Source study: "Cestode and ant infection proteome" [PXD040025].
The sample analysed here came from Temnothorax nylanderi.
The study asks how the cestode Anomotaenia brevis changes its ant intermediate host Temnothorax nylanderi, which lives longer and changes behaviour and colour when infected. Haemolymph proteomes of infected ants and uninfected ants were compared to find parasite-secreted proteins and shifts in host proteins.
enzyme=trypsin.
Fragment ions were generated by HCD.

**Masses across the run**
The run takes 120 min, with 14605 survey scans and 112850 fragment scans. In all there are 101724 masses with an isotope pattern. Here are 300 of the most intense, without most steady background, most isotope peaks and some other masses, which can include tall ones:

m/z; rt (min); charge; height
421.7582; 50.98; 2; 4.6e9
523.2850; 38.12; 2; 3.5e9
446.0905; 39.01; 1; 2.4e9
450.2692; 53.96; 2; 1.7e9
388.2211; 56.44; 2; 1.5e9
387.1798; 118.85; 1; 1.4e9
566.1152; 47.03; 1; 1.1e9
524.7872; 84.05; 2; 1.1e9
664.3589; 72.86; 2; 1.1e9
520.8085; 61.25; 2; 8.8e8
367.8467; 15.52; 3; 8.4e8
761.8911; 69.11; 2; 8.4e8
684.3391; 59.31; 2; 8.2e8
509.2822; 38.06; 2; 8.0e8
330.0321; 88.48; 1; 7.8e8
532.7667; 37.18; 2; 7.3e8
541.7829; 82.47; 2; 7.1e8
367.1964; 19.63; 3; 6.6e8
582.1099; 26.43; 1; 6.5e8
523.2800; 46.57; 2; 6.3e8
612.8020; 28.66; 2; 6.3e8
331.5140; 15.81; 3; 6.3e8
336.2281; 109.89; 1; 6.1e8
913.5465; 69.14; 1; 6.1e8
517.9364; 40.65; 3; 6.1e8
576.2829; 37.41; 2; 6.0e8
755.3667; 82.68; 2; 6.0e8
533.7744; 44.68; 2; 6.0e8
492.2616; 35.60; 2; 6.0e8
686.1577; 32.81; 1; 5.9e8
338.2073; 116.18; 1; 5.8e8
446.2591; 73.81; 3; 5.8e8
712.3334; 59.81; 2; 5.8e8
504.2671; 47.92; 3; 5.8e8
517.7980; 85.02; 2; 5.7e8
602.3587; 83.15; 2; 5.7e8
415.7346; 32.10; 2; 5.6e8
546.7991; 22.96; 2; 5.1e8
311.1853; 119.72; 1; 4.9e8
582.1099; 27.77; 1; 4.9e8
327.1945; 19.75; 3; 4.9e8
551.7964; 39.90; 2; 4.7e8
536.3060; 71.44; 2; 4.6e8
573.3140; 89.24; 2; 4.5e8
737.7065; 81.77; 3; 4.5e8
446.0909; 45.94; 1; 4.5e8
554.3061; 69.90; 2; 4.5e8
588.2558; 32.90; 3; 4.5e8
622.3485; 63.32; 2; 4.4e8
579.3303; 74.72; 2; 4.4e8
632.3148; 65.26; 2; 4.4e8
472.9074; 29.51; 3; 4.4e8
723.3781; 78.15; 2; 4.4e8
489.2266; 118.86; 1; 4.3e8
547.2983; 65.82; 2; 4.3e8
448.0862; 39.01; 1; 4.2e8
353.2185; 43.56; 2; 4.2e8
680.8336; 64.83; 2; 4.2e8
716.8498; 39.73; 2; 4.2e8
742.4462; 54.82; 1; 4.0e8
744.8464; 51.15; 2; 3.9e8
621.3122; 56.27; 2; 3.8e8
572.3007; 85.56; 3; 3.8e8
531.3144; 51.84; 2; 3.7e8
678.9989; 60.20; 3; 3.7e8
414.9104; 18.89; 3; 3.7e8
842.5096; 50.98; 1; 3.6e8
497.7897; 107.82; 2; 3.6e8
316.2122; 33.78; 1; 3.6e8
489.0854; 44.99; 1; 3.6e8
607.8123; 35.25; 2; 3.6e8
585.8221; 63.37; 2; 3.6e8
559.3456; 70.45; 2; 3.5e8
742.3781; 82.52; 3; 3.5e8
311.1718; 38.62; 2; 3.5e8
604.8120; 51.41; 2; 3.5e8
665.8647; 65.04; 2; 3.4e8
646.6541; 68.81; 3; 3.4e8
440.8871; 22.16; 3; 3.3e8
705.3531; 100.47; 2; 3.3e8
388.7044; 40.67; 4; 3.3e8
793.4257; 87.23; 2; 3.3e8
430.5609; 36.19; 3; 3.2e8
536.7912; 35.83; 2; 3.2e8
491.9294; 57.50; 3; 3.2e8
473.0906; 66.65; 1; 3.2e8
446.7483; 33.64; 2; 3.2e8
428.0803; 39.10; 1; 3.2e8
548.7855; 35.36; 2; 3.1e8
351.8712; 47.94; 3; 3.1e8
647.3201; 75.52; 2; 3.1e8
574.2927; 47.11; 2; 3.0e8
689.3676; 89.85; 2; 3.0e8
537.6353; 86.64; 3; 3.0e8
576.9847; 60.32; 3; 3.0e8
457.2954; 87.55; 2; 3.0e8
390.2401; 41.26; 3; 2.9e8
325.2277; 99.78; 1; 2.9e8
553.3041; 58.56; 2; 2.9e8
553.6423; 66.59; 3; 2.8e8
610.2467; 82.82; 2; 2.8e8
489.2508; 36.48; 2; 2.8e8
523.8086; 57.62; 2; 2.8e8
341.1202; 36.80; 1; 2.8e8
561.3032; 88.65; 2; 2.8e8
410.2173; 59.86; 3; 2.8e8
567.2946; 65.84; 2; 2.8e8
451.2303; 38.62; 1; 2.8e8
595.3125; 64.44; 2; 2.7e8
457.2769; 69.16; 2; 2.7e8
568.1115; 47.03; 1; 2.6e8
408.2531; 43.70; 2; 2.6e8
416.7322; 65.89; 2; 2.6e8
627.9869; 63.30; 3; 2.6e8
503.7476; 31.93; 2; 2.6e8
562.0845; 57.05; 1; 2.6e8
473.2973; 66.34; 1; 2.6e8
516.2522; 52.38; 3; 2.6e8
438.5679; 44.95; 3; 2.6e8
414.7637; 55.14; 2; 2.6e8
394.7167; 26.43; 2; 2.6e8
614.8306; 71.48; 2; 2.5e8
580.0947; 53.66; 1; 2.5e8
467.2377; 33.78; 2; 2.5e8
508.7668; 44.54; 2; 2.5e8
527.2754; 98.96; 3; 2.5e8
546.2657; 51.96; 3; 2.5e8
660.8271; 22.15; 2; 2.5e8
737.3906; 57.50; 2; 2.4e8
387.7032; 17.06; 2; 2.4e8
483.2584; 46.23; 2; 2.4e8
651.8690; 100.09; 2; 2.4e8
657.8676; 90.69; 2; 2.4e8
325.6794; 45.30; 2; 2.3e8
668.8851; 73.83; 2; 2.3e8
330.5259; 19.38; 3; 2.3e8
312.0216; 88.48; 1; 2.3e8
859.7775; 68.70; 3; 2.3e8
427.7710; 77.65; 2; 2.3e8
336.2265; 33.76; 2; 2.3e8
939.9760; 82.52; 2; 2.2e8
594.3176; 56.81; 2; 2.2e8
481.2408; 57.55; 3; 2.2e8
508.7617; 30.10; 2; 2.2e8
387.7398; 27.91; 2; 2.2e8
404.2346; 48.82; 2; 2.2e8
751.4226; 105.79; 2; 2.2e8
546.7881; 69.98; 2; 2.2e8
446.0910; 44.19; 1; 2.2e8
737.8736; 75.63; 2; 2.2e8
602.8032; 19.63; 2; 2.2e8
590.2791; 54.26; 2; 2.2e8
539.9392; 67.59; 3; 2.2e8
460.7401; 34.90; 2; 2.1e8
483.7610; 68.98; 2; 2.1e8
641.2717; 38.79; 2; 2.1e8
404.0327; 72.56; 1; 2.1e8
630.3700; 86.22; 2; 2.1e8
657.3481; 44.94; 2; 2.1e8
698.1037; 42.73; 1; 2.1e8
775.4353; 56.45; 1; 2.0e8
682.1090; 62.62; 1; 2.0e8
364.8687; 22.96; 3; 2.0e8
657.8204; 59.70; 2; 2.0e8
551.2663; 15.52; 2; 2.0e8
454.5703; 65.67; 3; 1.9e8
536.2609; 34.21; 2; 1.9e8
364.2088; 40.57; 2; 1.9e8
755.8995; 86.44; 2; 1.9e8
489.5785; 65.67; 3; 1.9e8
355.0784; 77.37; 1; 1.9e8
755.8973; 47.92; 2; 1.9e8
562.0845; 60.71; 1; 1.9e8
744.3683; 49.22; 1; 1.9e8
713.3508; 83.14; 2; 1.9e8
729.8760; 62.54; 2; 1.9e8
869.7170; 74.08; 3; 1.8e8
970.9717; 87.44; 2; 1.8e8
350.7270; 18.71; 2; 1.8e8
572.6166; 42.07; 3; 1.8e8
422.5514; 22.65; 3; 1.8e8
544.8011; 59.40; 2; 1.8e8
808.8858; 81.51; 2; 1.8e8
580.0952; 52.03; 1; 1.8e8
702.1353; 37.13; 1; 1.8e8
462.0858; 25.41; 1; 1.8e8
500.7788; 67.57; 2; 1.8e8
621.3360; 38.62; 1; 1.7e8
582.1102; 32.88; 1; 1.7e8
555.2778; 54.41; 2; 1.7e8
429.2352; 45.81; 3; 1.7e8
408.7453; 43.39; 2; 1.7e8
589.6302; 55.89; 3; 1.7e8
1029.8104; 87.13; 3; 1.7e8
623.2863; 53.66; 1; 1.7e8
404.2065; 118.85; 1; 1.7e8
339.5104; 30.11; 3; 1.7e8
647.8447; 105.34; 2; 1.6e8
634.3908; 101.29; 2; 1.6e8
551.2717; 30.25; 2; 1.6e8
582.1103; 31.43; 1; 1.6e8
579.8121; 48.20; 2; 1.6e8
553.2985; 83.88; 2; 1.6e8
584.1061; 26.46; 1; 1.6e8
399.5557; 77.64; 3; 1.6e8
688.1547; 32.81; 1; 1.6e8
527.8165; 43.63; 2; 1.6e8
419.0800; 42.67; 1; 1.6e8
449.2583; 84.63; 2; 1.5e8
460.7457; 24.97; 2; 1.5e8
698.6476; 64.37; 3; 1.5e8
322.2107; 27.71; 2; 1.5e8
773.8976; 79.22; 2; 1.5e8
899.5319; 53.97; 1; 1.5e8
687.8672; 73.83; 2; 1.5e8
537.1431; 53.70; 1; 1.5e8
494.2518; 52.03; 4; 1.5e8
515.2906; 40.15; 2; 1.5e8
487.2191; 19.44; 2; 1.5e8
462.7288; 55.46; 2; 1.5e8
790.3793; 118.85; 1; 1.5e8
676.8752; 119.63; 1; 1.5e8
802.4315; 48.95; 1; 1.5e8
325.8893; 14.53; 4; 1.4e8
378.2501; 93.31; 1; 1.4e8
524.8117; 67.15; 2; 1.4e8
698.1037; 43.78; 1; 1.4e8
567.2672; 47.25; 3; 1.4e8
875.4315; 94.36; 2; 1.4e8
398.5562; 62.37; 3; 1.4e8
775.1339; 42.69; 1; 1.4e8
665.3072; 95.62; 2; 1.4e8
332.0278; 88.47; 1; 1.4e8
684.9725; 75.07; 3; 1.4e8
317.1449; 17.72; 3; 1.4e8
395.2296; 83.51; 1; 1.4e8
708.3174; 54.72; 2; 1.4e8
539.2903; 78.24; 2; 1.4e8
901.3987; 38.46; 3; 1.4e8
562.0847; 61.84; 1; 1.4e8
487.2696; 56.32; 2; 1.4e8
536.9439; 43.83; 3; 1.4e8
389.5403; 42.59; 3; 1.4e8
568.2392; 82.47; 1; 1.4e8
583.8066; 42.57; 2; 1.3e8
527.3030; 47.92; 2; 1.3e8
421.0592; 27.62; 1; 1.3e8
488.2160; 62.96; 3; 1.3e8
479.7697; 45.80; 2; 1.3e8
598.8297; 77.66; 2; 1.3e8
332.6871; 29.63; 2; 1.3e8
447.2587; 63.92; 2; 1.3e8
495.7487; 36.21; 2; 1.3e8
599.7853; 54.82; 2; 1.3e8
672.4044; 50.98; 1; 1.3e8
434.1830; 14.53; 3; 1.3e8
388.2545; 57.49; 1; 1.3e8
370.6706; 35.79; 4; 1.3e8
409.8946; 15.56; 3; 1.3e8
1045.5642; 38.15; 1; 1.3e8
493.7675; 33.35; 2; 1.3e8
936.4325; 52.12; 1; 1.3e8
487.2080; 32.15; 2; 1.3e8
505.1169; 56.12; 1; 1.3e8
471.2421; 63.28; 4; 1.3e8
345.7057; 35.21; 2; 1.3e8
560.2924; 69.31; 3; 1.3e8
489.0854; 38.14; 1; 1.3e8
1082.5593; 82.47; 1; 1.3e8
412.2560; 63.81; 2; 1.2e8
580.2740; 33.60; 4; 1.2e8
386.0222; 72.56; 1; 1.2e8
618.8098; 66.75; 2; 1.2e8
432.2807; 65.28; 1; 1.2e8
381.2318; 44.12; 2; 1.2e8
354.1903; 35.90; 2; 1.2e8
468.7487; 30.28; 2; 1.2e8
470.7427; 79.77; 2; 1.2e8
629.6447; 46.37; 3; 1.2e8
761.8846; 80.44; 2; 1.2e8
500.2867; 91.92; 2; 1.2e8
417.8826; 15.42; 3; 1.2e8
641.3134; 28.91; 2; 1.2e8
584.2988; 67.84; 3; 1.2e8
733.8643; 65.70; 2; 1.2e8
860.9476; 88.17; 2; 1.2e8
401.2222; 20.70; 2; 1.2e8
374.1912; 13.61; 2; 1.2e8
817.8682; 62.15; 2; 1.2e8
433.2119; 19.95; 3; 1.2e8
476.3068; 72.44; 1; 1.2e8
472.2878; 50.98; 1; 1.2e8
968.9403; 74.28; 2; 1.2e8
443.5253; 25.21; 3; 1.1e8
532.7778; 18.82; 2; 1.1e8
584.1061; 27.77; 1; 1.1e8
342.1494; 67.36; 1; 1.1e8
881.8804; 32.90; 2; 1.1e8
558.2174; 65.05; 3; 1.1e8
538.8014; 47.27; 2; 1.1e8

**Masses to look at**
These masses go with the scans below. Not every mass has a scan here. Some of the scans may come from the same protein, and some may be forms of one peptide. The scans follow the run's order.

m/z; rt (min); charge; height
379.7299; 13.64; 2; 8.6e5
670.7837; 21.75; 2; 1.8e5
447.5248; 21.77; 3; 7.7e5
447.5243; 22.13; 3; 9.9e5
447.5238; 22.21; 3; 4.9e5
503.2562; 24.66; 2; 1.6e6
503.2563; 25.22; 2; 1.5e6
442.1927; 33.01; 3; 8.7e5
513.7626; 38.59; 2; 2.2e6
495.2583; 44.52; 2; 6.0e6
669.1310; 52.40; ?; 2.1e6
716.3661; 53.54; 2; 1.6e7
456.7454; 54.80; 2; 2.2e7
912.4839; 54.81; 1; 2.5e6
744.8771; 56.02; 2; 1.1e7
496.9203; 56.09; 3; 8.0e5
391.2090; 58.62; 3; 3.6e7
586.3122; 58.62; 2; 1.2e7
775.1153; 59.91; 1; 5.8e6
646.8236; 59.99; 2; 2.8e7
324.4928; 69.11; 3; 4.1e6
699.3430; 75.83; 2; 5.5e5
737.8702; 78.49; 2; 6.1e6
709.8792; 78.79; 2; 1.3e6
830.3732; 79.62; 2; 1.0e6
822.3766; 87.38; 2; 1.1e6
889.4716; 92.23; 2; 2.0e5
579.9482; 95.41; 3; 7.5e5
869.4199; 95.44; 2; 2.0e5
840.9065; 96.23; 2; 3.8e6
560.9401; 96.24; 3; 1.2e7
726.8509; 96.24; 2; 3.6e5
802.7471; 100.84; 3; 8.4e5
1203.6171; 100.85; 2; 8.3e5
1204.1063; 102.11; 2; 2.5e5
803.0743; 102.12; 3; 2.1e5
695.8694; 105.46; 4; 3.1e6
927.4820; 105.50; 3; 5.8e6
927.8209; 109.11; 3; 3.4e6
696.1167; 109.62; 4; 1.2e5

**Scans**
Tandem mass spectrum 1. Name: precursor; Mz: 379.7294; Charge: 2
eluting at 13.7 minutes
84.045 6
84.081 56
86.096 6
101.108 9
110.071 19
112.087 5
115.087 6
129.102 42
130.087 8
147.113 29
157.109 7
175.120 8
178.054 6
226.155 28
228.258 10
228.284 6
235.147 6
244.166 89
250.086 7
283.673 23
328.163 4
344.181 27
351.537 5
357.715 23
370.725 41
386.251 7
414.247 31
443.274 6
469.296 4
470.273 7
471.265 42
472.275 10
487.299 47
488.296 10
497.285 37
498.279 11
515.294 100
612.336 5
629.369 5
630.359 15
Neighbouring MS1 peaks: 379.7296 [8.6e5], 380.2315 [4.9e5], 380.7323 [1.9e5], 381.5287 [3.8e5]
Matches:
* RVSATPK [95%]
Interpreted peaks:
- 84.081: imm. K-NH3
- 101.108: imm. K
- 112.087: imm. R-NH3
- 129.102: y_1-H2O
- 130.087: y_1-NH3
- 147.113: y_1
- 226.155: y_2-H2O
- 244.166: y_2
- 370.725: precursor-H2O^2
- 386.251: a_4
- 414.247: b_4
- 487.299: a_5
- 497.285: b_5-H2O
- 515.294: b_5

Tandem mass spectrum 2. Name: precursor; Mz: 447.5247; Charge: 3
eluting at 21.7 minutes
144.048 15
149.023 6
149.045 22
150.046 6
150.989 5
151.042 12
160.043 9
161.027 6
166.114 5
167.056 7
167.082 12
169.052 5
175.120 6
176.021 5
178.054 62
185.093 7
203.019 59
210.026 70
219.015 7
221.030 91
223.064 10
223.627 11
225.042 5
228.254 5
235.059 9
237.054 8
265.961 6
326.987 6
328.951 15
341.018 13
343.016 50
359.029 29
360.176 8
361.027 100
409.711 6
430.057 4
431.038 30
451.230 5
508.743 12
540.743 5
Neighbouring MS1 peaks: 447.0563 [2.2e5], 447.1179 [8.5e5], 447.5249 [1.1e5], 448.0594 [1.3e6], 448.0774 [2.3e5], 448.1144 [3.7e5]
Matches:
* EMDM[Oxidation]VTGDDRR [90%]
Interpreted peaks:
- 166.114: y_2^2
- 175.120: y_1
- 223.627: y_3^2
- 360.176: y_6^2
- 409.711: y_7^2
- 508.743: y_9-CH4SO^2
- 540.743: y_9^2

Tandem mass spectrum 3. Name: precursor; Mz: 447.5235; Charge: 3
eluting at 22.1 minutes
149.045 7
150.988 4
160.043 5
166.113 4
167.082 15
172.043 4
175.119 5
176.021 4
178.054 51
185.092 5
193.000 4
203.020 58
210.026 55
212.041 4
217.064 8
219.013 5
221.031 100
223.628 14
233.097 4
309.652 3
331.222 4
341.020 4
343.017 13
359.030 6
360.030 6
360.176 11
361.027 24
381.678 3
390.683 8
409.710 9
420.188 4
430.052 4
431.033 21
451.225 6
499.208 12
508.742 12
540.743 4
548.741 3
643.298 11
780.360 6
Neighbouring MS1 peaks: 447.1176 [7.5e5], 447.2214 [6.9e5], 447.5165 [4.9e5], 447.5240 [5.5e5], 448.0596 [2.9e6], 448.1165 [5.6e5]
Same precursor as scan 2 and at about the same time. Shared peaks include scan 2's y_1, y_2^2, y_3^2, y_6^2, y_7^2 and y_9^2.
Matches:
* EMDM[Oxidation]VTGDDRR [90%]
Interpreted peaks:
- 166.113: y_2^2
- 175.119: y_1
- 223.628: y_3^2
- 233.097: a_2
- 309.652: y_5^2
- 331.222: y_2
- 360.176: y_6^2
- 409.710: y_7^2
- 508.742: y_9-CH4SO^2
- 540.743: y_9^2

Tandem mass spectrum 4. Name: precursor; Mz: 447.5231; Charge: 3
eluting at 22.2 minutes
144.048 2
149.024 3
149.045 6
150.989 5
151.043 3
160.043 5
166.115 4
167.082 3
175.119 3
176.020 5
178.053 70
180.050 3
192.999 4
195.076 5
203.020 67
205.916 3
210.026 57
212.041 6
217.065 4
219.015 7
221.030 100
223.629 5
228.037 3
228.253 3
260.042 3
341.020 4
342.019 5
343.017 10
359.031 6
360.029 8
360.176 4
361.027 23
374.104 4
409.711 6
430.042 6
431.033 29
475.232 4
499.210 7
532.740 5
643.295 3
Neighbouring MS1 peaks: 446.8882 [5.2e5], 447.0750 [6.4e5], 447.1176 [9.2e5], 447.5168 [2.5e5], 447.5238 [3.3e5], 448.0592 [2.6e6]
Same precursor as scan 3 and at about the same time. A modification may sit on another residue here, which would move the fragments between the two sites. Shared peaks include scan 3's y_1, y_2^2, y_3^2, y_6^2 and y_7^2.
Matches:
* EM[Oxidation]DMVTGDDRR [90%]
Interpreted peaks:
- 166.115: y_2^2
- 175.119: y_1
- 223.629: y_3^2
- 360.176: y_6^2
- 374.104: b_3-H2O
- 409.711: y_7^2
- 475.232: y_8^2
- 532.740: y_9^2

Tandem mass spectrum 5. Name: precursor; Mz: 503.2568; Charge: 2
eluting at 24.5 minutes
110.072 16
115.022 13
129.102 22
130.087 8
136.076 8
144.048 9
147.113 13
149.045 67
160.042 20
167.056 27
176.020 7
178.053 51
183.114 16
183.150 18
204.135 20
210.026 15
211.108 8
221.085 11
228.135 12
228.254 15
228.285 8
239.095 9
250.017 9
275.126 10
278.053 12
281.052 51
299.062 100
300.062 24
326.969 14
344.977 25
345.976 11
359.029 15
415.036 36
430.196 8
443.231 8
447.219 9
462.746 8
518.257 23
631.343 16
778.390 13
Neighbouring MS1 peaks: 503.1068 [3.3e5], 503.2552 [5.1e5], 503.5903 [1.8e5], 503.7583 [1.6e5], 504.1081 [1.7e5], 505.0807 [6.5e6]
Matches:
* LNM[Oxidation]LAQDGK [99%]
Interpreted peaks:
- 129.102: y_1-H2O
- 130.087: y_1-NH3
- 147.113: y_1
- 204.135: y_2
- 211.108: b_2-NH3
- 228.135: b_2
- 430.196: y_4-NH3
- 447.219: y_4
- 518.257: y_5
- 631.343: y_6

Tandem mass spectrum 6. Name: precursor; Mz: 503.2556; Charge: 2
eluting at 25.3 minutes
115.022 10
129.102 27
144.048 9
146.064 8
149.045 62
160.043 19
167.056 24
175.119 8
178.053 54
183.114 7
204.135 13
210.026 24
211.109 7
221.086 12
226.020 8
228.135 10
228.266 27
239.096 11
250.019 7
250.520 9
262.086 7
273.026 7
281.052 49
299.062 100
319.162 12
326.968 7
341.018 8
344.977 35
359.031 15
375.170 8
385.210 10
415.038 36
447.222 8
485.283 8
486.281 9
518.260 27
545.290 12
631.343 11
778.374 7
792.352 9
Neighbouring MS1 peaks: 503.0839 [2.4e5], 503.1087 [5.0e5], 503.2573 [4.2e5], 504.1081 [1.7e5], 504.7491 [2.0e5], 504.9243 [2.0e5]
Same precursor as scan 5. Shared peaks include that scan's b_2, y_2, y_4, y_5 and y_6.
Matches:
* LNM[Oxidation]LAQDGK [90%]
Interpreted peaks:
- 129.102: y_1-H2O
- 204.135: y_2
- 211.109: b_2-NH3
- 228.135: b_2
- 319.162: y_3
- 375.170: b_3
- 447.222: y_4
- 518.260: y_5
- 631.343: y_6
- 778.374: y_7

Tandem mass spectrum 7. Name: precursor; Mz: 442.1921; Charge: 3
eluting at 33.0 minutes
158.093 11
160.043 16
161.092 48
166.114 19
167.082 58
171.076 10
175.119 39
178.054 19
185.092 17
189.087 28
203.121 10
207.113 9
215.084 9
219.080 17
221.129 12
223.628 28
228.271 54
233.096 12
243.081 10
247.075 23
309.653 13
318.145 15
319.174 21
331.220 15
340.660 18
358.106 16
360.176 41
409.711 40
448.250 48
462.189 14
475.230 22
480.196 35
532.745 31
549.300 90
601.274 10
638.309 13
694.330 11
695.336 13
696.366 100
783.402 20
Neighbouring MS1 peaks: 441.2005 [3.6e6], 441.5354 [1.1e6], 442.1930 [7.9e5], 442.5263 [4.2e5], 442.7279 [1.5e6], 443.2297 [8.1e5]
Against scan 4, the neutral mass is about 15.99 Da lighter. Shared peaks include scan 4's y_1, y_2^2, y_3^2, y_6^2, y_7^2, y_8^2 and y_9^2.
Matches:
* EMDMVTGDDRR [99%]
Interpreted peaks:
- 158.093: y_1-NH3
- 166.114: y_2^2
- 175.119: y_1
- 223.628: y_3^2
- 233.096: a_2
- 243.081: b_2-H2O
- 309.653: y_5^2
- 331.220: y_2
- 358.106: b_3-H2O
- 360.176: y_6^2
- 409.711: y_7^2
- 475.230: y_8^2
- 532.745: y_9^2
- 601.274: y_5-NH3
Probably mixed in: TSFTSVSR [z=2] - b_2 189.087, y_4 448.250, y_5 549.300, y_6 696.366, y_7 783.402

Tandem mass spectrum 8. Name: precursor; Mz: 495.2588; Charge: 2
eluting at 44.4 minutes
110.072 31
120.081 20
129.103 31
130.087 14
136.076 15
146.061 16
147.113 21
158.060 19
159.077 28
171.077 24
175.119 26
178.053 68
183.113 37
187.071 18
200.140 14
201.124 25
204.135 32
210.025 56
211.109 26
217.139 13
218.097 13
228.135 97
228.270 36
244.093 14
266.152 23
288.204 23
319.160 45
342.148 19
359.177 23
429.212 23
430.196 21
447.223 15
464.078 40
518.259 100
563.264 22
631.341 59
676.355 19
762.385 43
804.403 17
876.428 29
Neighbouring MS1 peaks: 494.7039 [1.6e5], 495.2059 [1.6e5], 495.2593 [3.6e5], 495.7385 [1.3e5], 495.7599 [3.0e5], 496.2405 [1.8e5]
Against scan 6, the neutral mass is about 15.99 Da lighter. Recurring here: scan 6's b_2, y_2, y_3, y_4, y_5 and y_6. Moved by the same mass: that scan's b_3 to 359.177, y_7 to 762.385.
Matches:
* LNMLAQDGK [99%]
Interpreted peaks:
- 129.103: y_1-H2O
- 130.087: y_1-NH3
- 147.113: y_1
- 200.140: a_2
- 204.135: y_2
- 211.109: b_2-NH3
- 228.135: b_2
- 244.093: int. QD
- 319.160: y_3
- 342.148: b_3-NH3
- 359.177: b_3
- 429.212: y_4-H2O
- 430.196: y_4-NH3
- 447.223: y_4
- 518.259: y_5
- 631.341: y_6
- 762.385: y_7
- 876.428: y_8

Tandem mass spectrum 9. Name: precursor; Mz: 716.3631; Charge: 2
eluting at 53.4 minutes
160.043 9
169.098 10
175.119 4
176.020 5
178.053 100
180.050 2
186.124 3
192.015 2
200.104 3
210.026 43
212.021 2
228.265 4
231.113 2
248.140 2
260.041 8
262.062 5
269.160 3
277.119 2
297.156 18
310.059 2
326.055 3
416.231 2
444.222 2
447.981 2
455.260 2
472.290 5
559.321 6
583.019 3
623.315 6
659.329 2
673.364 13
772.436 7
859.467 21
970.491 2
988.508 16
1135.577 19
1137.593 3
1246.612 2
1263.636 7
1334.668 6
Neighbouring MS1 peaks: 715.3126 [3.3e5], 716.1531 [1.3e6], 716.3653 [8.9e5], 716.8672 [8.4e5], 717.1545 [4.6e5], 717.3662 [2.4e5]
Matches:
* PAQFESVNSPVTR [99%]
Interpreted peaks:
- 169.098: b_2
- 175.119: y_1
- 200.104: int. AQ
- 269.160: a_3
- 277.119: int. FE
- 297.156: b_3
- 416.231: a_4
- 444.222: b_4
- 455.260: y_4-NH3
- 472.290: y_4
- 559.321: y_5
- 623.315: y_11-H2O^2
- 659.329: y_12-NH3^2
- 673.364: y_6
- 772.436: y_7
- 859.467: y_8
- 970.491: y_9-H2O
- 988.508: y_9
- 1135.577: y_10
- 1246.612: y_11-NH3
- 1263.636: y_11
- 1334.668: y_12

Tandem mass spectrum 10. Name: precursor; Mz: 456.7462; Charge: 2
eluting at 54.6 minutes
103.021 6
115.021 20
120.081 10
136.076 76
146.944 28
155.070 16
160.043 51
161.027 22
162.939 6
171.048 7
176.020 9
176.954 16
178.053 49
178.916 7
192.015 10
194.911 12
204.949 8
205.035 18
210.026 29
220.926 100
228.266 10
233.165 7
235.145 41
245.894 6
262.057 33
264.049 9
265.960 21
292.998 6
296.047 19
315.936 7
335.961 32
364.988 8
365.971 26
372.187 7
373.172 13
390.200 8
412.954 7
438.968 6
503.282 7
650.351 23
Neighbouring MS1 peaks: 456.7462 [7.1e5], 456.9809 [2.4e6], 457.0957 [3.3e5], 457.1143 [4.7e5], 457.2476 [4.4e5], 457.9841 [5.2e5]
Matches:
* YVFIQDK [98%]
Interpreted peaks:
- 120.081: imm. F
- 136.076: imm. Y
- 235.145: a_2
- 372.187: y_3-H2O
- 373.172: y_3-NH3
- 390.200: y_3
- 503.282: y_4
- 650.351: y_5

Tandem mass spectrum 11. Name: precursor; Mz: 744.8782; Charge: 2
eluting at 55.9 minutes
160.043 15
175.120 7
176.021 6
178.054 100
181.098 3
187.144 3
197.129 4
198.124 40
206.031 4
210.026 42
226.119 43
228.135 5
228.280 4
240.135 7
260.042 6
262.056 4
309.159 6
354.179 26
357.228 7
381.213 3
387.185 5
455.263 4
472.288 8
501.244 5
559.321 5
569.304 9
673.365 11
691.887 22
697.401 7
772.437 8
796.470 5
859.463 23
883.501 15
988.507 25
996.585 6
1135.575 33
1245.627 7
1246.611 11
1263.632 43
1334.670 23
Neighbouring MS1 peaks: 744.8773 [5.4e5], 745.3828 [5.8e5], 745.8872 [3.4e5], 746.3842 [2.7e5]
Compared with scan 9, the neutral mass is about 57.03 Da heavier. Shared peaks include that scan's y_5, y_6, y_7, y_8, y_9, y_10, y_11 and y_12. Shifted by that mass: that scan's b_3 to 354.179, b_4 to 501.244.
Matches:
* [Carbamidomethyl]-PAQFESVNSPVTR [75%]
Interpreted peaks:
- 175.120: y_1
- 197.129: int. PV
- 198.124: a_2
- 226.119: b_2
- 354.179: b_3
- 357.228: y_3-H2O
- 455.263: y_4-NH3
- 472.288: y_4
- 501.244: b_4
- 559.321: y_5
- 673.365: y_6
- 772.437: y_7
- 859.463: y_8
- 988.507: y_9
- 1135.575: y_10
- 1245.627: y_11-H2O
- 1246.611: y_11-NH3
- 1263.632: y_11
- 1334.670: y_12

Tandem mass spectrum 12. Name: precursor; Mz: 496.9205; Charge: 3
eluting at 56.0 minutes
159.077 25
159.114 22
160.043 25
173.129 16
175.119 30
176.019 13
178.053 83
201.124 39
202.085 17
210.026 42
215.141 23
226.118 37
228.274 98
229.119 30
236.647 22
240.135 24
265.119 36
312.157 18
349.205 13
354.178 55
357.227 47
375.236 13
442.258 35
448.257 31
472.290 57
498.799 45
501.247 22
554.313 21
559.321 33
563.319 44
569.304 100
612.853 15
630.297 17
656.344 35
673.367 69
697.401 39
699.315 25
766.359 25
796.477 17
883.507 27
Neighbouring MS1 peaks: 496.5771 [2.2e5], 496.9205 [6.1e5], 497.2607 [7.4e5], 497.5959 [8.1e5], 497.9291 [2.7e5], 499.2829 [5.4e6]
Against scan 9, the neutral mass is about 57.03 Da heavier. Recurring here: scan 9's y_1, y_4, y_5 and y_6. Moved by the same mass: scan 9's b_3 to 354.178, b_4 to 501.247.
Matches:
* [Carbamidomethyl]-PAQFESVNSPVTR [70%]
Interpreted peaks:
- 175.119: y_1
- 226.118: b_2
- 236.647: y_4^2
- 354.178: b_3
- 357.227: y_3-H2O
- 375.236: y_3
- 472.290: y_4
- 501.247: b_4
- 559.321: y_5
- 656.344: y_6-NH3
- 673.367: y_6
- 699.315: b_6-H2O

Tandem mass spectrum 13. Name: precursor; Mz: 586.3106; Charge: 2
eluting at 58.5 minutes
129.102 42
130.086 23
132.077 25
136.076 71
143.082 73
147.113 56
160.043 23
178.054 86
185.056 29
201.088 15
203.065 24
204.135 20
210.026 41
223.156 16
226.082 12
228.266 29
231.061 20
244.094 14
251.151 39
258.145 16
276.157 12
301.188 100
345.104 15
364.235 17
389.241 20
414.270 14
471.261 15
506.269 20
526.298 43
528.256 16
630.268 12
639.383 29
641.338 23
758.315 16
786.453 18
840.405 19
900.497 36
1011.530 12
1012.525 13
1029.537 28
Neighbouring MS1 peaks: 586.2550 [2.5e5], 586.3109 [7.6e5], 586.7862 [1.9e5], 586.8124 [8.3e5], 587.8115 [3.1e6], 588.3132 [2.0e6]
Matches:
* AAENFLHLKE [99%]
Interpreted peaks:
- 143.082: b_2
- 258.145: y_2-H2O
- 276.157: y_2
- 364.235: int. LHL
- 389.241: y_3
- 506.269: y_8-H2O^2
- 526.298: y_4
- 639.383: y_5
- 786.453: y_6
- 900.497: y_7
- 1011.530: y_8-H2O
- 1012.525: y_8-H2O iso1
- 1029.537: y_8

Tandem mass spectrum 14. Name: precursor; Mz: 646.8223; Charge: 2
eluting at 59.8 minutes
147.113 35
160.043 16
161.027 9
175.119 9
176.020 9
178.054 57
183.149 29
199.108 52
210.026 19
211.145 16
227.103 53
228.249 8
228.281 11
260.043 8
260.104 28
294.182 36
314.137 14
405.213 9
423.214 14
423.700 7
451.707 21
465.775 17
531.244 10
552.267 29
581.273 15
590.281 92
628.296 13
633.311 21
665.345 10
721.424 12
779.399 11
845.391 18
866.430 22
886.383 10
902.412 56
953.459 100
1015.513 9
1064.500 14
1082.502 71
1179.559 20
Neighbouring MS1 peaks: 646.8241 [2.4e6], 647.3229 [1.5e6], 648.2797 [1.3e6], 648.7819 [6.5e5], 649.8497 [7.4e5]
Matches:
* LPESSNIEEFK [99%]
Interpreted peaks:
- 147.113: y_1
- 183.149: a_2
- 199.108: int. PE-CO
- 211.145: b_2
- 227.103: int. PE
- 294.182: y_2
- 314.137: int. PES
- 405.213: y_3-H2O
- 552.267: y_4
- 581.273: y_10-H2O^2
- 590.281: y_10^2
- 628.296: b_6
- 779.399: y_6
- 866.430: y_7
- 953.459: y_8
- 1064.500: y_9-H2O
- 1082.502: y_9
- 1179.559: y_10

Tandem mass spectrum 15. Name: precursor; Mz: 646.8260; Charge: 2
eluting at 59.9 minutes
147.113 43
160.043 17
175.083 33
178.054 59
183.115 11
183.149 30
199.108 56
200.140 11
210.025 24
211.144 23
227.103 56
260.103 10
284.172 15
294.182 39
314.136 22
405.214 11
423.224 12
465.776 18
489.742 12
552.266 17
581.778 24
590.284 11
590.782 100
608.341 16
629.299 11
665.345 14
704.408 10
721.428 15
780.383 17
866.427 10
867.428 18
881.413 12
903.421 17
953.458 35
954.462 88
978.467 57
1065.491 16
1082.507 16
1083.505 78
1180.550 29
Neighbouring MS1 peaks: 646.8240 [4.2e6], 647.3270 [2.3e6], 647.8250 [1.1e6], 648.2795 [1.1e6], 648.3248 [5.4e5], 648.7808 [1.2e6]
Same precursor as scan 14 and at about the same time. Recurring here: scan 14's b_2, y_1, y_2, y_4, y_7, y_8, y_9 and y_10^2.
Matches:
* LPESSNIEEFK [99%]
Interpreted peaks:
- 147.113: y_1
- 183.149: a_2
- 211.144: b_2
- 294.182: y_2
- 314.136: int. PES
- 405.214: y_3-H2O
- 423.224: y_3
- 552.266: y_4
- 590.284: y_10^2
- 665.345: y_5
- 866.427: y_7
- 953.458: y_8
- 1082.507: y_9

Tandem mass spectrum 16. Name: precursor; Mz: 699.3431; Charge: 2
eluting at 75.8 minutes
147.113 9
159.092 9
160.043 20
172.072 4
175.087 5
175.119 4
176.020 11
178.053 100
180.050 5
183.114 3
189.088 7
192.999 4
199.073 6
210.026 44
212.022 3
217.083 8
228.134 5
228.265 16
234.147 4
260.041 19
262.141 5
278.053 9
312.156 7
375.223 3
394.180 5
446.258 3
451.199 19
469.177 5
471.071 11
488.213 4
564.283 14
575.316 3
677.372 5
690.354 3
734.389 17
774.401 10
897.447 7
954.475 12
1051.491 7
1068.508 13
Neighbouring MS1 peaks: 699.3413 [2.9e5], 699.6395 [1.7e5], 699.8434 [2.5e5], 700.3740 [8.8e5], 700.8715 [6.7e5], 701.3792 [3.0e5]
Matches:
* DTINGYGLLGC[Carbamidomethyl]SK [99%]
Interpreted peaks:
- 147.113: y_1
- 189.088: a_2
- 199.073: b_2-H2O
- 217.083: b_2
- 234.147: y_2
- 312.156: b_3-H2O
- 394.180: y_3
- 451.199: y_4
- 564.283: y_5
- 677.372: y_6
- 734.389: y_7
- 897.447: y_8
- 954.475: y_9
- 1051.491: y_10-NH3
- 1068.508: y_10

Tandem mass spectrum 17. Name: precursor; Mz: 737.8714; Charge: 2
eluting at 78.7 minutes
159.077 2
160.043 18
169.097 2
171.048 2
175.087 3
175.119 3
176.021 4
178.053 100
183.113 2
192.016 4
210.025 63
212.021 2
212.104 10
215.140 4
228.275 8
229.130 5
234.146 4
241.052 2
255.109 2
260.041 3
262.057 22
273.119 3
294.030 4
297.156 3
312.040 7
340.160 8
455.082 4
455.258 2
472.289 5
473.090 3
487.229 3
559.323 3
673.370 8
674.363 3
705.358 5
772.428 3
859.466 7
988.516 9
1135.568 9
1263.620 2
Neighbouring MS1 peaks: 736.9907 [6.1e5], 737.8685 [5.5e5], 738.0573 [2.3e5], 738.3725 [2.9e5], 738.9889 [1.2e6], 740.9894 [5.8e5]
Relative to scan 9, this peptide measures about 43.02 Da heavier. Shared peaks include that scan's y_4, y_5, y_6, y_7, y_8, y_9, y_10 and y_11. Moved by the same mass: scan 9's b_4 to 487.229.
Matches:
* [Carbamyl]-PAQFESVNSPVTR [85%]
Interpreted peaks:
- 175.119: y_1
- 212.104: b_2
- 340.160: b_3
- 455.258: y_4-NH3
- 472.289: y_4
- 487.229: b_4
- 559.323: y_5
- 673.370: y_6
- 772.428: y_7
- 859.466: y_8
- 988.516: y_9
- 1135.568: y_10
- 1263.620: y_11

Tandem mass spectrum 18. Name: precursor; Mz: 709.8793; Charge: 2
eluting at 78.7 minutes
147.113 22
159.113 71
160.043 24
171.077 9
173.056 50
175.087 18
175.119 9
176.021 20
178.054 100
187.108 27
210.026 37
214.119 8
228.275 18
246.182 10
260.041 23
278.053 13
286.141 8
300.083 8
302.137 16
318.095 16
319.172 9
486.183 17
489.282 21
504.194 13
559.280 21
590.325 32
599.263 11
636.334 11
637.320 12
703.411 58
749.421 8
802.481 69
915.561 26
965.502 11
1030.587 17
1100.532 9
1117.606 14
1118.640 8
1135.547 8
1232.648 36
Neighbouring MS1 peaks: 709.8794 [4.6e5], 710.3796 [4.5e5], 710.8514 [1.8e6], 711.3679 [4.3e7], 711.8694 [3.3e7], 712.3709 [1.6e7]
Matches:
* SVDSDIVITGISGR [99%]
Interpreted peaks:
- 159.113: a_2
- 175.119: y_1
- 187.108: b_2
- 300.083: int. DSD-H2O
- 302.137: b_3
- 318.095: int. DSD
- 319.172: y_3
- 486.183: b_5-H2O
- 489.282: y_5
- 504.194: b_5
- 590.325: y_6
- 599.263: b_6-H2O
- 703.411: y_7
- 802.481: y_8
- 915.561: y_9
- 1030.587: y_10
- 1232.648: y_12

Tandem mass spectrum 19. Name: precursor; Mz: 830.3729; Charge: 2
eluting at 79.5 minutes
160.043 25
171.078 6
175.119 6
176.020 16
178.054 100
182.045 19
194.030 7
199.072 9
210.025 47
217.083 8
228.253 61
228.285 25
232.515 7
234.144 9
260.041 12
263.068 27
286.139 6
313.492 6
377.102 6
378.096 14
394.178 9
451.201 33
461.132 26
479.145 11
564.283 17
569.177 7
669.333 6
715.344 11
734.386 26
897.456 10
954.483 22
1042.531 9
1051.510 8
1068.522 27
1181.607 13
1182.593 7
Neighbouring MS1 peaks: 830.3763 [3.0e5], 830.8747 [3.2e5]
Relative to scan 16, the neutral mass is about 262.06 Da heavier. The peaks in common include scan 16's y_2, y_3, y_4, y_5, y_7, y_8, y_9 and y_10. Moved by the same mass: that scan's b_2 to 479.145 (b_4 here).
Matches:
* DM[Oxidation]DTINGYGLLGC[Carbamidomethyl]SK [99%]
Interpreted peaks:
- 199.072: b_2-CH4SO
- 234.144: y_2
- 263.068: b_2
- 378.096: b_3
- 394.178: y_3
- 451.201: y_4
- 461.132: b_4-H2O
- 479.145: b_4
- 564.283: y_5
- 734.386: y_7
- 897.456: y_8
- 954.483: y_9
- 1051.510: y_10-NH3
- 1068.522: y_10
- 1181.607: y_11

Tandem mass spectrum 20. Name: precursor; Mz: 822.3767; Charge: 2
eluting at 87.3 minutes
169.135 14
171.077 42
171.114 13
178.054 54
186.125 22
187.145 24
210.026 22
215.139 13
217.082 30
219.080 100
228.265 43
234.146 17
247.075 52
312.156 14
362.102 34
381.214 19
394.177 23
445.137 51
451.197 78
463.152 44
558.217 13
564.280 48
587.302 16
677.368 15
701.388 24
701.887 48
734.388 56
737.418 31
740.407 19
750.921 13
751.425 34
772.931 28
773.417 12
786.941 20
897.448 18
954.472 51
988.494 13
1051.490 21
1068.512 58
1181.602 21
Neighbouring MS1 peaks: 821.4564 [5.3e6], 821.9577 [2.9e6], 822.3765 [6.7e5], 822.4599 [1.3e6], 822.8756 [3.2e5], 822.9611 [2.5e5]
Compared with scan 19, the neutral mass is about 15.99 Da lighter. Recurring here: scan 19's y_3, y_4, y_5, y_7, y_8, y_9, y_10 and y_11. Moved by the same mass: that scan's b_2 to 247.075, b_3 to 362.102, b_4 to 463.152.
Matches:
* DMDTINGYGLLGC[Carbamidomethyl]SK [99%]
Interpreted peaks:
- 171.114: int. GL
- 187.145: int. TI-CO
- 215.139: int. TI
- 217.082: int. DT
- 219.080: a_2
- 234.146: y_2
- 247.075: b_2
- 362.102: b_3
- 394.177: y_3
- 445.137: b_4-H2O
- 451.197: y_4
- 463.152: b_4
- 564.280: y_5
- 677.368: y_6
- 734.388: y_7
- 897.448: y_8
- 954.472: y_9
- 1051.490: y_10-NH3
- 1068.512: y_10
- 1181.602: y_11

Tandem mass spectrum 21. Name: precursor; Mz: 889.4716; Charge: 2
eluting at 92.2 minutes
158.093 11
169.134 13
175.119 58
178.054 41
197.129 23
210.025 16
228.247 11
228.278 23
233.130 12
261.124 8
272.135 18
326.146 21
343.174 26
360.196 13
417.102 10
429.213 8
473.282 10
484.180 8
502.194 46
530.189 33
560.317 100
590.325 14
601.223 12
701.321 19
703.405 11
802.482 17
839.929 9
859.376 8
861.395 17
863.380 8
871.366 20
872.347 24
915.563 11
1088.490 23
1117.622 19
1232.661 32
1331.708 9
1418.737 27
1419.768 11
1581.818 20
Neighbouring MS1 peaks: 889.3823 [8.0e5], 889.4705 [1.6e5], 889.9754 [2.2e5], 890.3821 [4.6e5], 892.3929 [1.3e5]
Relative to scan 18, this peptide measures about 359.18 Da heavier. The peaks in common include that scan's y_1, y_6, y_7, y_8, y_9 and y_12. Moved by the same mass: that scan's b_5 to 863.380 (b_8 here).
Matches:
* VPYSVDSDIVITGISGR [99%]
Interpreted peaks:
- 158.093: y_1-NH3
- 169.134: a_2
- 175.119: y_1
- 197.129: b_2
- 360.196: b_3
- 429.213: b_4-H2O
- 590.325: y_6
- 703.405: y_7
- 802.482: y_8
- 839.929: y_16^2
- 863.380: b_8
- 915.563: y_9
- 1117.622: y_11
- 1232.661: y_12
- 1331.708: y_13
- 1418.737: y_14
- 1581.818: y_15

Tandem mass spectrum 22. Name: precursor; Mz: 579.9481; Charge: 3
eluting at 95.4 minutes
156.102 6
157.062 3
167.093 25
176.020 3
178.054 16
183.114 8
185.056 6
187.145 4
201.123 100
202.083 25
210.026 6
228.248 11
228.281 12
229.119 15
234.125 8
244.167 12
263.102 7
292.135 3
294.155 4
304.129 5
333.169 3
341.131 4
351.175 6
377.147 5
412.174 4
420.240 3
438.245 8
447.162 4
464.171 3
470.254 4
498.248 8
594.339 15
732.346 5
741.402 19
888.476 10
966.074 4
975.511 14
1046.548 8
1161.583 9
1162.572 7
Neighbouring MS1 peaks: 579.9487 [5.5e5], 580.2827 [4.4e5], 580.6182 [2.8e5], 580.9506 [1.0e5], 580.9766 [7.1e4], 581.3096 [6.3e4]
Matches:
* DLSNFDASFFGVH[Carbamidomethyl]PK [90%]
Interpreted peaks:
- 201.123: a_2
- 202.083: int. SN
- 229.119: b_2
- 244.167: y_2
- 263.102: int. FD
- 294.155: int. VH[Carbamidomethyl]
- 377.147: int. NFD
- 420.240: y_3-H2O
- 438.245: y_3
- 498.248: int. FGVH[Carbamidomethyl]
- 594.339: y_5
- 741.402: y_6
- 888.476: y_7
- 975.511: y_8
- 1046.548: y_9
- 1161.583: y_10

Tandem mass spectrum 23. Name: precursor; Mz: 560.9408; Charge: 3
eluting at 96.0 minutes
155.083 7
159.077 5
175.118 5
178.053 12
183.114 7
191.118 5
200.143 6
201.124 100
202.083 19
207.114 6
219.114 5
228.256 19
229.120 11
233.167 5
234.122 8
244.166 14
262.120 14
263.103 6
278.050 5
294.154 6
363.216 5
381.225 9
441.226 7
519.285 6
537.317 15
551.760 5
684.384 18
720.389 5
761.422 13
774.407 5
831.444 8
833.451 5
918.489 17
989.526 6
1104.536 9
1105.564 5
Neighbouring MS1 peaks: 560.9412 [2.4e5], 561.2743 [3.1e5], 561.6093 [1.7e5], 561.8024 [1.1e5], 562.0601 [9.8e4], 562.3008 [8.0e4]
Against scan 22, this peptide measures about 57.02 Da lighter. Recurring here: that scan's b_2 and y_2. Shifted by that mass: that scan's y_3 to 381.225, y_5 to 537.317, y_6 to 684.384, y_7 to 831.444, y_8 to 918.489.
Matches:
* DLSNFDASFFGVHPK [99%]
Interpreted peaks:
- 159.077: int. AS
- 191.118: y_3^2
- 201.124: a_2
- 202.083: int. SN
- 229.120: b_2
- 244.166: y_2
- 262.120: int. NF
- 263.103: int. FD
- 363.216: y_3-H2O
- 381.225: y_3
- 441.226: int. FGVH
- 537.317: y_5
- 684.384: y_6
- 831.444: y_7
- 918.489: y_8
- 989.526: y_9

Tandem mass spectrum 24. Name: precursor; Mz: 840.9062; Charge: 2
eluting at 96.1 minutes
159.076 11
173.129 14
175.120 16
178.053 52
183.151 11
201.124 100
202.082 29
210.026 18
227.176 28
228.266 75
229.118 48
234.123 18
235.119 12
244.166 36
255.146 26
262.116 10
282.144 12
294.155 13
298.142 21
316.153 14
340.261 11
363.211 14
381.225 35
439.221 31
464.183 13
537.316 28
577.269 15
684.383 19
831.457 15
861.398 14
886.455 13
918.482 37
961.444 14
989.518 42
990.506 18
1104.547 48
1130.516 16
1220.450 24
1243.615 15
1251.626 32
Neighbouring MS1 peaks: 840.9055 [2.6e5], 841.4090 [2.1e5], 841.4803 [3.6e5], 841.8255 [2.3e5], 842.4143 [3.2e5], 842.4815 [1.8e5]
Same neutral mass as scan 23, at another charge and at about the same time. Recurring here: that scan's b_2, y_2, y_3, y_5, y_6, y_7, y_8 and y_9.
Matches:
* DLSNFDASFFGVHPK [99%]
Interpreted peaks:
- 159.076: int. AS
- 201.124: a_2
- 202.082: int. SN
- 229.118: b_2
- 235.119: int. HP
- 244.166: y_2
- 294.155: int. GVH
- 298.142: b_3-H2O
- 316.153: b_3
- 381.225: y_3
- 537.316: y_5
- 577.269: b_5
- 684.383: y_6
- 831.457: y_7
- 918.482: y_8
- 989.518: y_9
- 1104.547: y_10
- 1251.626: y_11

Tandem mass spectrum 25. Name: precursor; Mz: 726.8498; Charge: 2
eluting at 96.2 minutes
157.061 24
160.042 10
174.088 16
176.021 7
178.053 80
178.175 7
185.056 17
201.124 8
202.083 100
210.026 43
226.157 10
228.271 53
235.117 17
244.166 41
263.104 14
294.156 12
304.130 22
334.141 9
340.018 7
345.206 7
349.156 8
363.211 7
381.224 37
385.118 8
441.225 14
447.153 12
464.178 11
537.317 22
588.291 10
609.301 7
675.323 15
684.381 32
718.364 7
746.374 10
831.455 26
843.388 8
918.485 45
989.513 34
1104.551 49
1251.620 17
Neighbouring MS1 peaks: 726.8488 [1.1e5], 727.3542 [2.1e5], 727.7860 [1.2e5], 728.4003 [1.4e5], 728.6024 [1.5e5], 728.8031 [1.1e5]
Compared with scan 24, this peptide measures about 228.11 Da lighter. The two peak together, so the shorter may have broken off the longer in the ion source. Shared peaks include that scan's y_3, y_5, y_6, y_7, y_8, y_9, y_10 and y_11. Moved by the same mass: that scan's b_5 to 349.156 (b_3 here).
Matches:
* SNFDASFFGVHPK [99%]
Interpreted peaks:
- 174.088: a_2
- 185.056: b_2-NH3
- 202.083: b_2
- 226.157: y_2-H2O
- 244.166: y_2
- 263.104: int. FD
- 294.156: int. GVH
- 334.141: int. FDA
- 349.156: b_3
- 381.224: y_3
- 441.225: int. FGVH
- 447.153: b_4-NH3
- 464.178: b_4
- 537.317: y_5
- 684.381: y_6
- 831.455: y_7
- 918.485: y_8
- 989.513: y_9
- 1104.551: y_10
- 1251.620: y_11

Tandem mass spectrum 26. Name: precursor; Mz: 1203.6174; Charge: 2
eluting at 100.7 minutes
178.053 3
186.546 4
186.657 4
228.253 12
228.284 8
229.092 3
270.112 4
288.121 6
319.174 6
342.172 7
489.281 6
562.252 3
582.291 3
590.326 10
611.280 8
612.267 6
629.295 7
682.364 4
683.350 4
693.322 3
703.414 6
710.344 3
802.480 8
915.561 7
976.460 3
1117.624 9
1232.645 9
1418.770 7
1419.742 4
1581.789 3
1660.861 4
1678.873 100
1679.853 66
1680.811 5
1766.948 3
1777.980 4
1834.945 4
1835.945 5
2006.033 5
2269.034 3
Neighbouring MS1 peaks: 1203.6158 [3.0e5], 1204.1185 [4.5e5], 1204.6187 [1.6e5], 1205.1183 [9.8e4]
Compared with scan 21, this peptide measures about 628.29 Da heavier. Recurring here: that scan's y_6, y_7, y_8, y_9, y_11 and y_12.
Matches:
* ESAIGNGVPYSVDSDIVITGISGR [99%]
Interpreted peaks:
- 229.092: int. GNG
- 270.112: b_3-H2O
- 288.121: b_3
- 319.174: y_3
- 489.281: y_5
- 562.252: int. PYSVD
- 590.326: y_6
- 611.280: b_7-H2O
- 612.267: b_7-NH3
- 629.295: b_7
- 703.414: y_7
- 710.344: b_8-H2O
- 802.480: y_8
- 915.561: y_9
- 1117.624: y_11
- 1232.645: y_12
- 1418.770: y_14
- 1660.861: y_16-H2O
- 1678.873: y_16
- 1834.945: y_18
- 1835.945: y_18 iso1
- 2006.033: y_20

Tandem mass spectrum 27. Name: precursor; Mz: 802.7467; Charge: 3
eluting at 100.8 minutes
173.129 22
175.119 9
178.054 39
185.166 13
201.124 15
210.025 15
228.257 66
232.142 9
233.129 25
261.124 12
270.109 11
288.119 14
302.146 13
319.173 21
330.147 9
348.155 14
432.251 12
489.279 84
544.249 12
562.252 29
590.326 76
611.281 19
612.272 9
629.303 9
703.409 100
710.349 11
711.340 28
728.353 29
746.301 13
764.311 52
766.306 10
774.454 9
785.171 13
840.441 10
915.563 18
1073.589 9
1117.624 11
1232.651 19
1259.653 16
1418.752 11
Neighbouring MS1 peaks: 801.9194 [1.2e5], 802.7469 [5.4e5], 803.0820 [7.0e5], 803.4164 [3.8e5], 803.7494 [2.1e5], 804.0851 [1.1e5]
The same neutral mass as scan 26, at another charge and at about the same time. Shared peaks include scan 26's y_3, y_5, y_6, y_7, y_9, y_11, y_12 and y_14.
Matches:
* ESAIGNGVPYSVDSDIVITGISGR [99%]
Interpreted peaks:
- 173.129: int. IS-CO
- 175.119: y_1
- 201.124: int. IS
- 232.142: y_2
- 233.129: int. PY-CO
- 261.124: int. PY
- 270.109: b_3-H2O
- 288.119: b_3
- 302.146: y_3-NH3
- 319.173: y_3
- 330.147: int. PYS-H2O
- 348.155: int. PYS
- 489.279: y_5
- 562.252: int. PYSVD
- 590.326: y_6
- 611.281: b_7-H2O
- 703.409: y_7
- 710.349: b_8-H2O
- 728.353: b_8
- 915.563: y_9
- 1117.624: y_11
- 1232.651: y_12
- 1418.752: y_14

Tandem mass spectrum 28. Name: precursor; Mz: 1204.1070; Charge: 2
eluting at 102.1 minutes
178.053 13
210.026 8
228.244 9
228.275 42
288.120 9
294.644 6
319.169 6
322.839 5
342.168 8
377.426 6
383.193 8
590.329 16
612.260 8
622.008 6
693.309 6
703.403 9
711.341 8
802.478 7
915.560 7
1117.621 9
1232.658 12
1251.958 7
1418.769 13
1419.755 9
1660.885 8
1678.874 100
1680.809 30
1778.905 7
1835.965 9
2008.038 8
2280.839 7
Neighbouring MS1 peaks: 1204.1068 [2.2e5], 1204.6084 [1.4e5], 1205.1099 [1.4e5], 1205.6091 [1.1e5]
Relative to scan 26, this peptide measures about 0.98 Da heavier. The peaks in common include that scan's y_6, y_7, y_8, y_9, y_11, y_12, y_14 and y_16.
Matches:
* ESAIGN[Deamidated]GVPYSVDSDIVITGISGR [90%]
Interpreted peaks:
- 288.120: b_3
- 319.169: y_3
- 383.193: b_4-H2O
- 590.329: y_6
- 612.260: b_7-H2O
- 703.403: y_7
- 711.341: b_8-H2O
- 802.478: y_8
- 915.560: y_9
- 1117.621: y_11
- 1232.658: y_12
- 1418.769: y_14
- 1660.885: y_16-H2O
- 1678.874: y_16

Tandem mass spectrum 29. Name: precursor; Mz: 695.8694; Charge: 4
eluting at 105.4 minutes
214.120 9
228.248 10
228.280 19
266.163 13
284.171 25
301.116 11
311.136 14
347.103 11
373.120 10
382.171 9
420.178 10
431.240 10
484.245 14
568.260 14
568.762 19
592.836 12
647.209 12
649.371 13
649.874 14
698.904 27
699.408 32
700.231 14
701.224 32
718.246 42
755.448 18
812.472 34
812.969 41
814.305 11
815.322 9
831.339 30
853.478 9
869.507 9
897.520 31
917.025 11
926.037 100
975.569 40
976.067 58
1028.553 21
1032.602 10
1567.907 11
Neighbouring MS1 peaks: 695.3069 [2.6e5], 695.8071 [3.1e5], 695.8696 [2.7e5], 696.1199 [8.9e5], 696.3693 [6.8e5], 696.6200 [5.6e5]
Matches:
* NGEC[Carbamidomethyl]DAAIVGGLNLVLRPATSLQFHK [99%]
Interpreted peaks:
- 214.120: int. VGG
- 266.163: y_2-H2O
- 284.171: y_2
- 301.116: b_3
- 347.103: int. GEC[Carbamidomethyl]
- 431.240: y_3
- 592.836: y_10^2
- 647.209: b_6
- 649.371: y_11^2
- 649.874: y_11^2 iso1
- 698.904: y_12^2
- 699.408: y_12^2 iso1
- 700.231: b_7-H2O
- 701.224: b_7-NH3
- 718.246: b_7
- 755.448: y_13^2
- 812.472: y_14^2
- 812.969: y_14^2 iso1
- 814.305: b_8-NH3
- 831.339: b_8
- 897.520: y_16^2
- 917.025: y_17-H2O^2
- 926.037: y_17^2
- 975.569: y_18^2
- 976.067: y_18^2 iso1
- 1028.553: y_9

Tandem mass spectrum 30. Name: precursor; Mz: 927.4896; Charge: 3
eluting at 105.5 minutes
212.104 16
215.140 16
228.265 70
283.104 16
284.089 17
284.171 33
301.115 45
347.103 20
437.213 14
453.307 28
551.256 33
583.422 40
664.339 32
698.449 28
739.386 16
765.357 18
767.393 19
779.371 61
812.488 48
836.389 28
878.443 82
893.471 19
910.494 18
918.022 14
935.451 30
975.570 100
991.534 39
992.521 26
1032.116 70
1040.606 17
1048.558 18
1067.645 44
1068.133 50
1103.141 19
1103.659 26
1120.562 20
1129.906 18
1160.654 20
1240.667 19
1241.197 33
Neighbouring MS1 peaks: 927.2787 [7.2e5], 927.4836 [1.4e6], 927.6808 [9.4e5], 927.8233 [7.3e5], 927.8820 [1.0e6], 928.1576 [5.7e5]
Same neutral mass as scan 29, in a different charge state and at about the same time. The peaks in common include that scan's b_3, y_2 and y_18^2.
Matches:
* NGEC[Carbamidomethyl]DAAIVGGLNLVLRPATSLQFHK [90%]
Interpreted peaks:
- 283.104: b_3-H2O
- 284.089: b_3-NH3
- 284.171: y_2
- 301.115: b_3
- 347.103: int. GEC[Carbamidomethyl]
- 975.570: y_18^2
- 1032.116: y_19^2
- 1067.645: y_20^2
- 1103.141: y_21^2
- 1160.654: y_22^2
- 1240.667: y_23^2

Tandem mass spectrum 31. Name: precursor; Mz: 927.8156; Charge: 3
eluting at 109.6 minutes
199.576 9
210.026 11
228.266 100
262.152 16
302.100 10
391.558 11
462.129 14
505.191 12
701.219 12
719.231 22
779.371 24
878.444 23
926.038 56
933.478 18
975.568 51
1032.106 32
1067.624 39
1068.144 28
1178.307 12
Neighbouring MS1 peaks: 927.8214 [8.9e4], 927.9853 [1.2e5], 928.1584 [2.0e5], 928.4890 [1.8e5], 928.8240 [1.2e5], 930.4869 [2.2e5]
Compared with scan 29, the neutral mass is about 0.98 Da heavier. Shared peaks include scan 29's y_17^2 and y_18^2. Moved by the same mass: scan 29's b_3 to 302.100, b_7 to 719.231.
Matches:
* N[Deamidated]GEC[Carbamidomethyl]DAAIVGGLNLVLRPATSLQFHK [60%]
Interpreted peaks:
- 302.100: b_3
- 462.129: b_4
- 701.219: b_7-H2O
- 719.231: b_7
- 926.038: y_17^2
- 975.568: y_18^2
- 1032.106: y_19^2
- 1067.624: y_20^2

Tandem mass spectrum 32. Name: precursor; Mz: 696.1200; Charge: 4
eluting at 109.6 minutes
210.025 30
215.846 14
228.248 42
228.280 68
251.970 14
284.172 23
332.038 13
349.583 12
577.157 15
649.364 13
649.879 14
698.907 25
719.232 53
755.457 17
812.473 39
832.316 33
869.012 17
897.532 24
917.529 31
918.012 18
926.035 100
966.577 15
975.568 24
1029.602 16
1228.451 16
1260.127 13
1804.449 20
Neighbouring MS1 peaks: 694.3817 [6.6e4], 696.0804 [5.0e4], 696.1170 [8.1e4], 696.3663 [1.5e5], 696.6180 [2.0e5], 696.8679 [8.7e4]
Relative to scan 29, this peptide measures about 1.00 Da heavier. Recurring here: scan 29's y_2, y_12^2, y_13^2, y_14^2, y_16^2, y_17^2 and y_18^2. Shifted by that mass: scan 29's b_7 to 719.232.
Matches:
* N[Deamidated]GEC[Carbamidomethyl]DAAIVGGLNLVLRPATSLQFHK [90%]
Interpreted peaks:
- 284.172: y_2
- 577.157: b_5
- 698.907: y_12^2
- 719.232: b_7
- 755.457: y_13^2
- 812.473: y_14^2
- 832.316: b_8
- 869.012: y_15^2
- 897.532: y_16^2
- 917.529: y_17-NH3^2
- 926.035: y_17^2
- 975.568: y_18^2

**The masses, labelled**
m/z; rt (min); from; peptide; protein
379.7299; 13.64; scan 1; RVSATPK; a variant or close relative of Fatty acid synthase (A0A6J1PYK4)
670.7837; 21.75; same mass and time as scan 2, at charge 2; EMDM[Oxidation]VTGDDRR; Fatty acid synthase (A0A6J1PYK4)
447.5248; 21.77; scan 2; EMDM[Oxidation]VTGDDRR; Fatty acid synthase (A0A6J1PYK4)
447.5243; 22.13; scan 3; EMDM[Oxidation]VTGDDRR; Fatty acid synthase (A0A6J1PYK4)
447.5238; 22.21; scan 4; EM[Oxidation]DMVTGDDRR; Fatty acid synthase (A0A6J1PYK4)
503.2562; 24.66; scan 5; LNM[Oxidation]LAQDGK; Fatty acid synthase (A0A6J1PYK4)
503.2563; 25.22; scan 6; LNM[Oxidation]LAQDGK; Fatty acid synthase (A0A6J1PYK4)
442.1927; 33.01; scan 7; EMDMVTGDDRR; Fatty acid synthase (A0A6J1PYK4)
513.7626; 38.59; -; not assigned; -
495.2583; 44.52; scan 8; LNMLAQDGK; Fatty acid synthase (A0A6J1PYK4)
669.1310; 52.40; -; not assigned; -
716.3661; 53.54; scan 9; PAQFESVNSPVTR; Fatty acid synthase (A0A6J1PYK4)
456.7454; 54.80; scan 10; YVFIQDK; a variant or close relative of Fatty acid synthase (A0A6J1PYK4)
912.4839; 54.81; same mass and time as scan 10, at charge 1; YVFIQDK; a variant or close relative of Fatty acid synthase (A0A6J1PYK4)
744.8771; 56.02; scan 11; [Carbamidomethyl]-PAQFESVNSPVTR (uncertain); Fatty acid synthase (A0A6J1PYK4), if the peptide is right
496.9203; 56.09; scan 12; [Carbamidomethyl]-PAQFESVNSPVTR (uncertain); Fatty acid synthase (A0A6J1PYK4), if the peptide is right
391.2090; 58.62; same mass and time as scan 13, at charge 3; AAENFLHLKE; a variant or close relative of Fatty acid synthase (A0A6J1PYK4)
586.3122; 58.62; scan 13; AAENFLHLKE; a variant or close relative of Fatty acid synthase (A0A6J1PYK4)
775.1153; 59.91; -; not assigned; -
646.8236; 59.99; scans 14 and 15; LPESSNIEEFK; Fatty acid synthase (A0A6J1PYK4)
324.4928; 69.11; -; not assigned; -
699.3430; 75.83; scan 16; DTINGYGLLGC[Carbamidomethyl]SK; Fatty acid synthase (A0A6J1PYK4)
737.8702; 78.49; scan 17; [Carbamyl]-PAQFESVNSPVTR; Fatty acid synthase (A0A6J1PYK4)
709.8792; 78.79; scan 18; SVDSDIVITGISGR; Fatty acid synthase (A0A6J1PYK4)
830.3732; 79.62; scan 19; DM[Oxidation]DTINGYGLLGC[Carbamidomethyl]SK; Fatty acid synthase (A0A6J1PYK4)
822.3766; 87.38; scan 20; DMDTINGYGLLGC[Carbamidomethyl]SK; Fatty acid synthase (A0A6J1PYK4)
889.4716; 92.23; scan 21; VPYSVDSDIVITGISGR; Fatty acid synthase (A0A6J1PYK4)
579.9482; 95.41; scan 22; DLSNFDASFFGVH[Carbamidomethyl]PK; Fatty acid synthase (A0A6J1PYK4)
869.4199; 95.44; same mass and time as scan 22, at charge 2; DLSNFDASFFGVH[Carbamidomethyl]PK; Fatty acid synthase (A0A6J1PYK4)
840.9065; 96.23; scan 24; DLSNFDASFFGVHPK; Fatty acid synthase (A0A6J1PYK4)
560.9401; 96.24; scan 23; DLSNFDASFFGVHPK; Fatty acid synthase (A0A6J1PYK4)
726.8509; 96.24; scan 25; SNFDASFFGVHPK; Fatty acid synthase (A0A6J1PYK4)
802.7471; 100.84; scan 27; ESAIGNGVPYSVDSDIVITGISGR; Fatty acid synthase (A0A6J1PYK4)
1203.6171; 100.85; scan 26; ESAIGNGVPYSVDSDIVITGISGR; Fatty acid synthase (A0A6J1PYK4)
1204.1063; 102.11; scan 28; ESAIGN[Deamidated]GVPYSVDSDIVITGISGR; Fatty acid synthase (A0A6J1PYK4)
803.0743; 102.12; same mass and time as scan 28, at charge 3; ESAIGN[Deamidated]GVPYSVDSDIVITGISGR; Fatty acid synthase (A0A6J1PYK4)
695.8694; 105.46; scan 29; NGEC[Carbamidomethyl]DAAIVGGLNLVLRPATSLQFHK; Fatty acid synthase (A0A6J1PYK4)
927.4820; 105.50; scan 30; NGEC[Carbamidomethyl]DAAIVGGLNLVLRPATSLQFHK; Fatty acid synthase (A0A6J1PYK4)
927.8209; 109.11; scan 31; N[Deamidated]GEC[Carbamidomethyl]DAAIVGGLNLVLRPATSLQFHK (uncertain); Fatty acid synthase (A0A6J1PYK4), if the peptide is right
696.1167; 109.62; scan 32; N[Deamidated]GEC[Carbamidomethyl]DAAIVGGLNLVLRPATSLQFHK; Fatty acid synthase (A0A6J1PYK4)

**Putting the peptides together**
- Scans 1, 2, 3, 4, 5, 6, 7, 8, 9, 10, 13, 14, 15, 16, 17, 18, 19, 20, 21, 22, 23, 24, 25, 26, 27, 28, 29, 30 and 32: 15 peptides of Fatty acid synthase (LOC112456262, A0A6J1PYK4, Temnothorax curvispinosus) or of its close relatives. Scans 11, 12 and 31 may belong here too.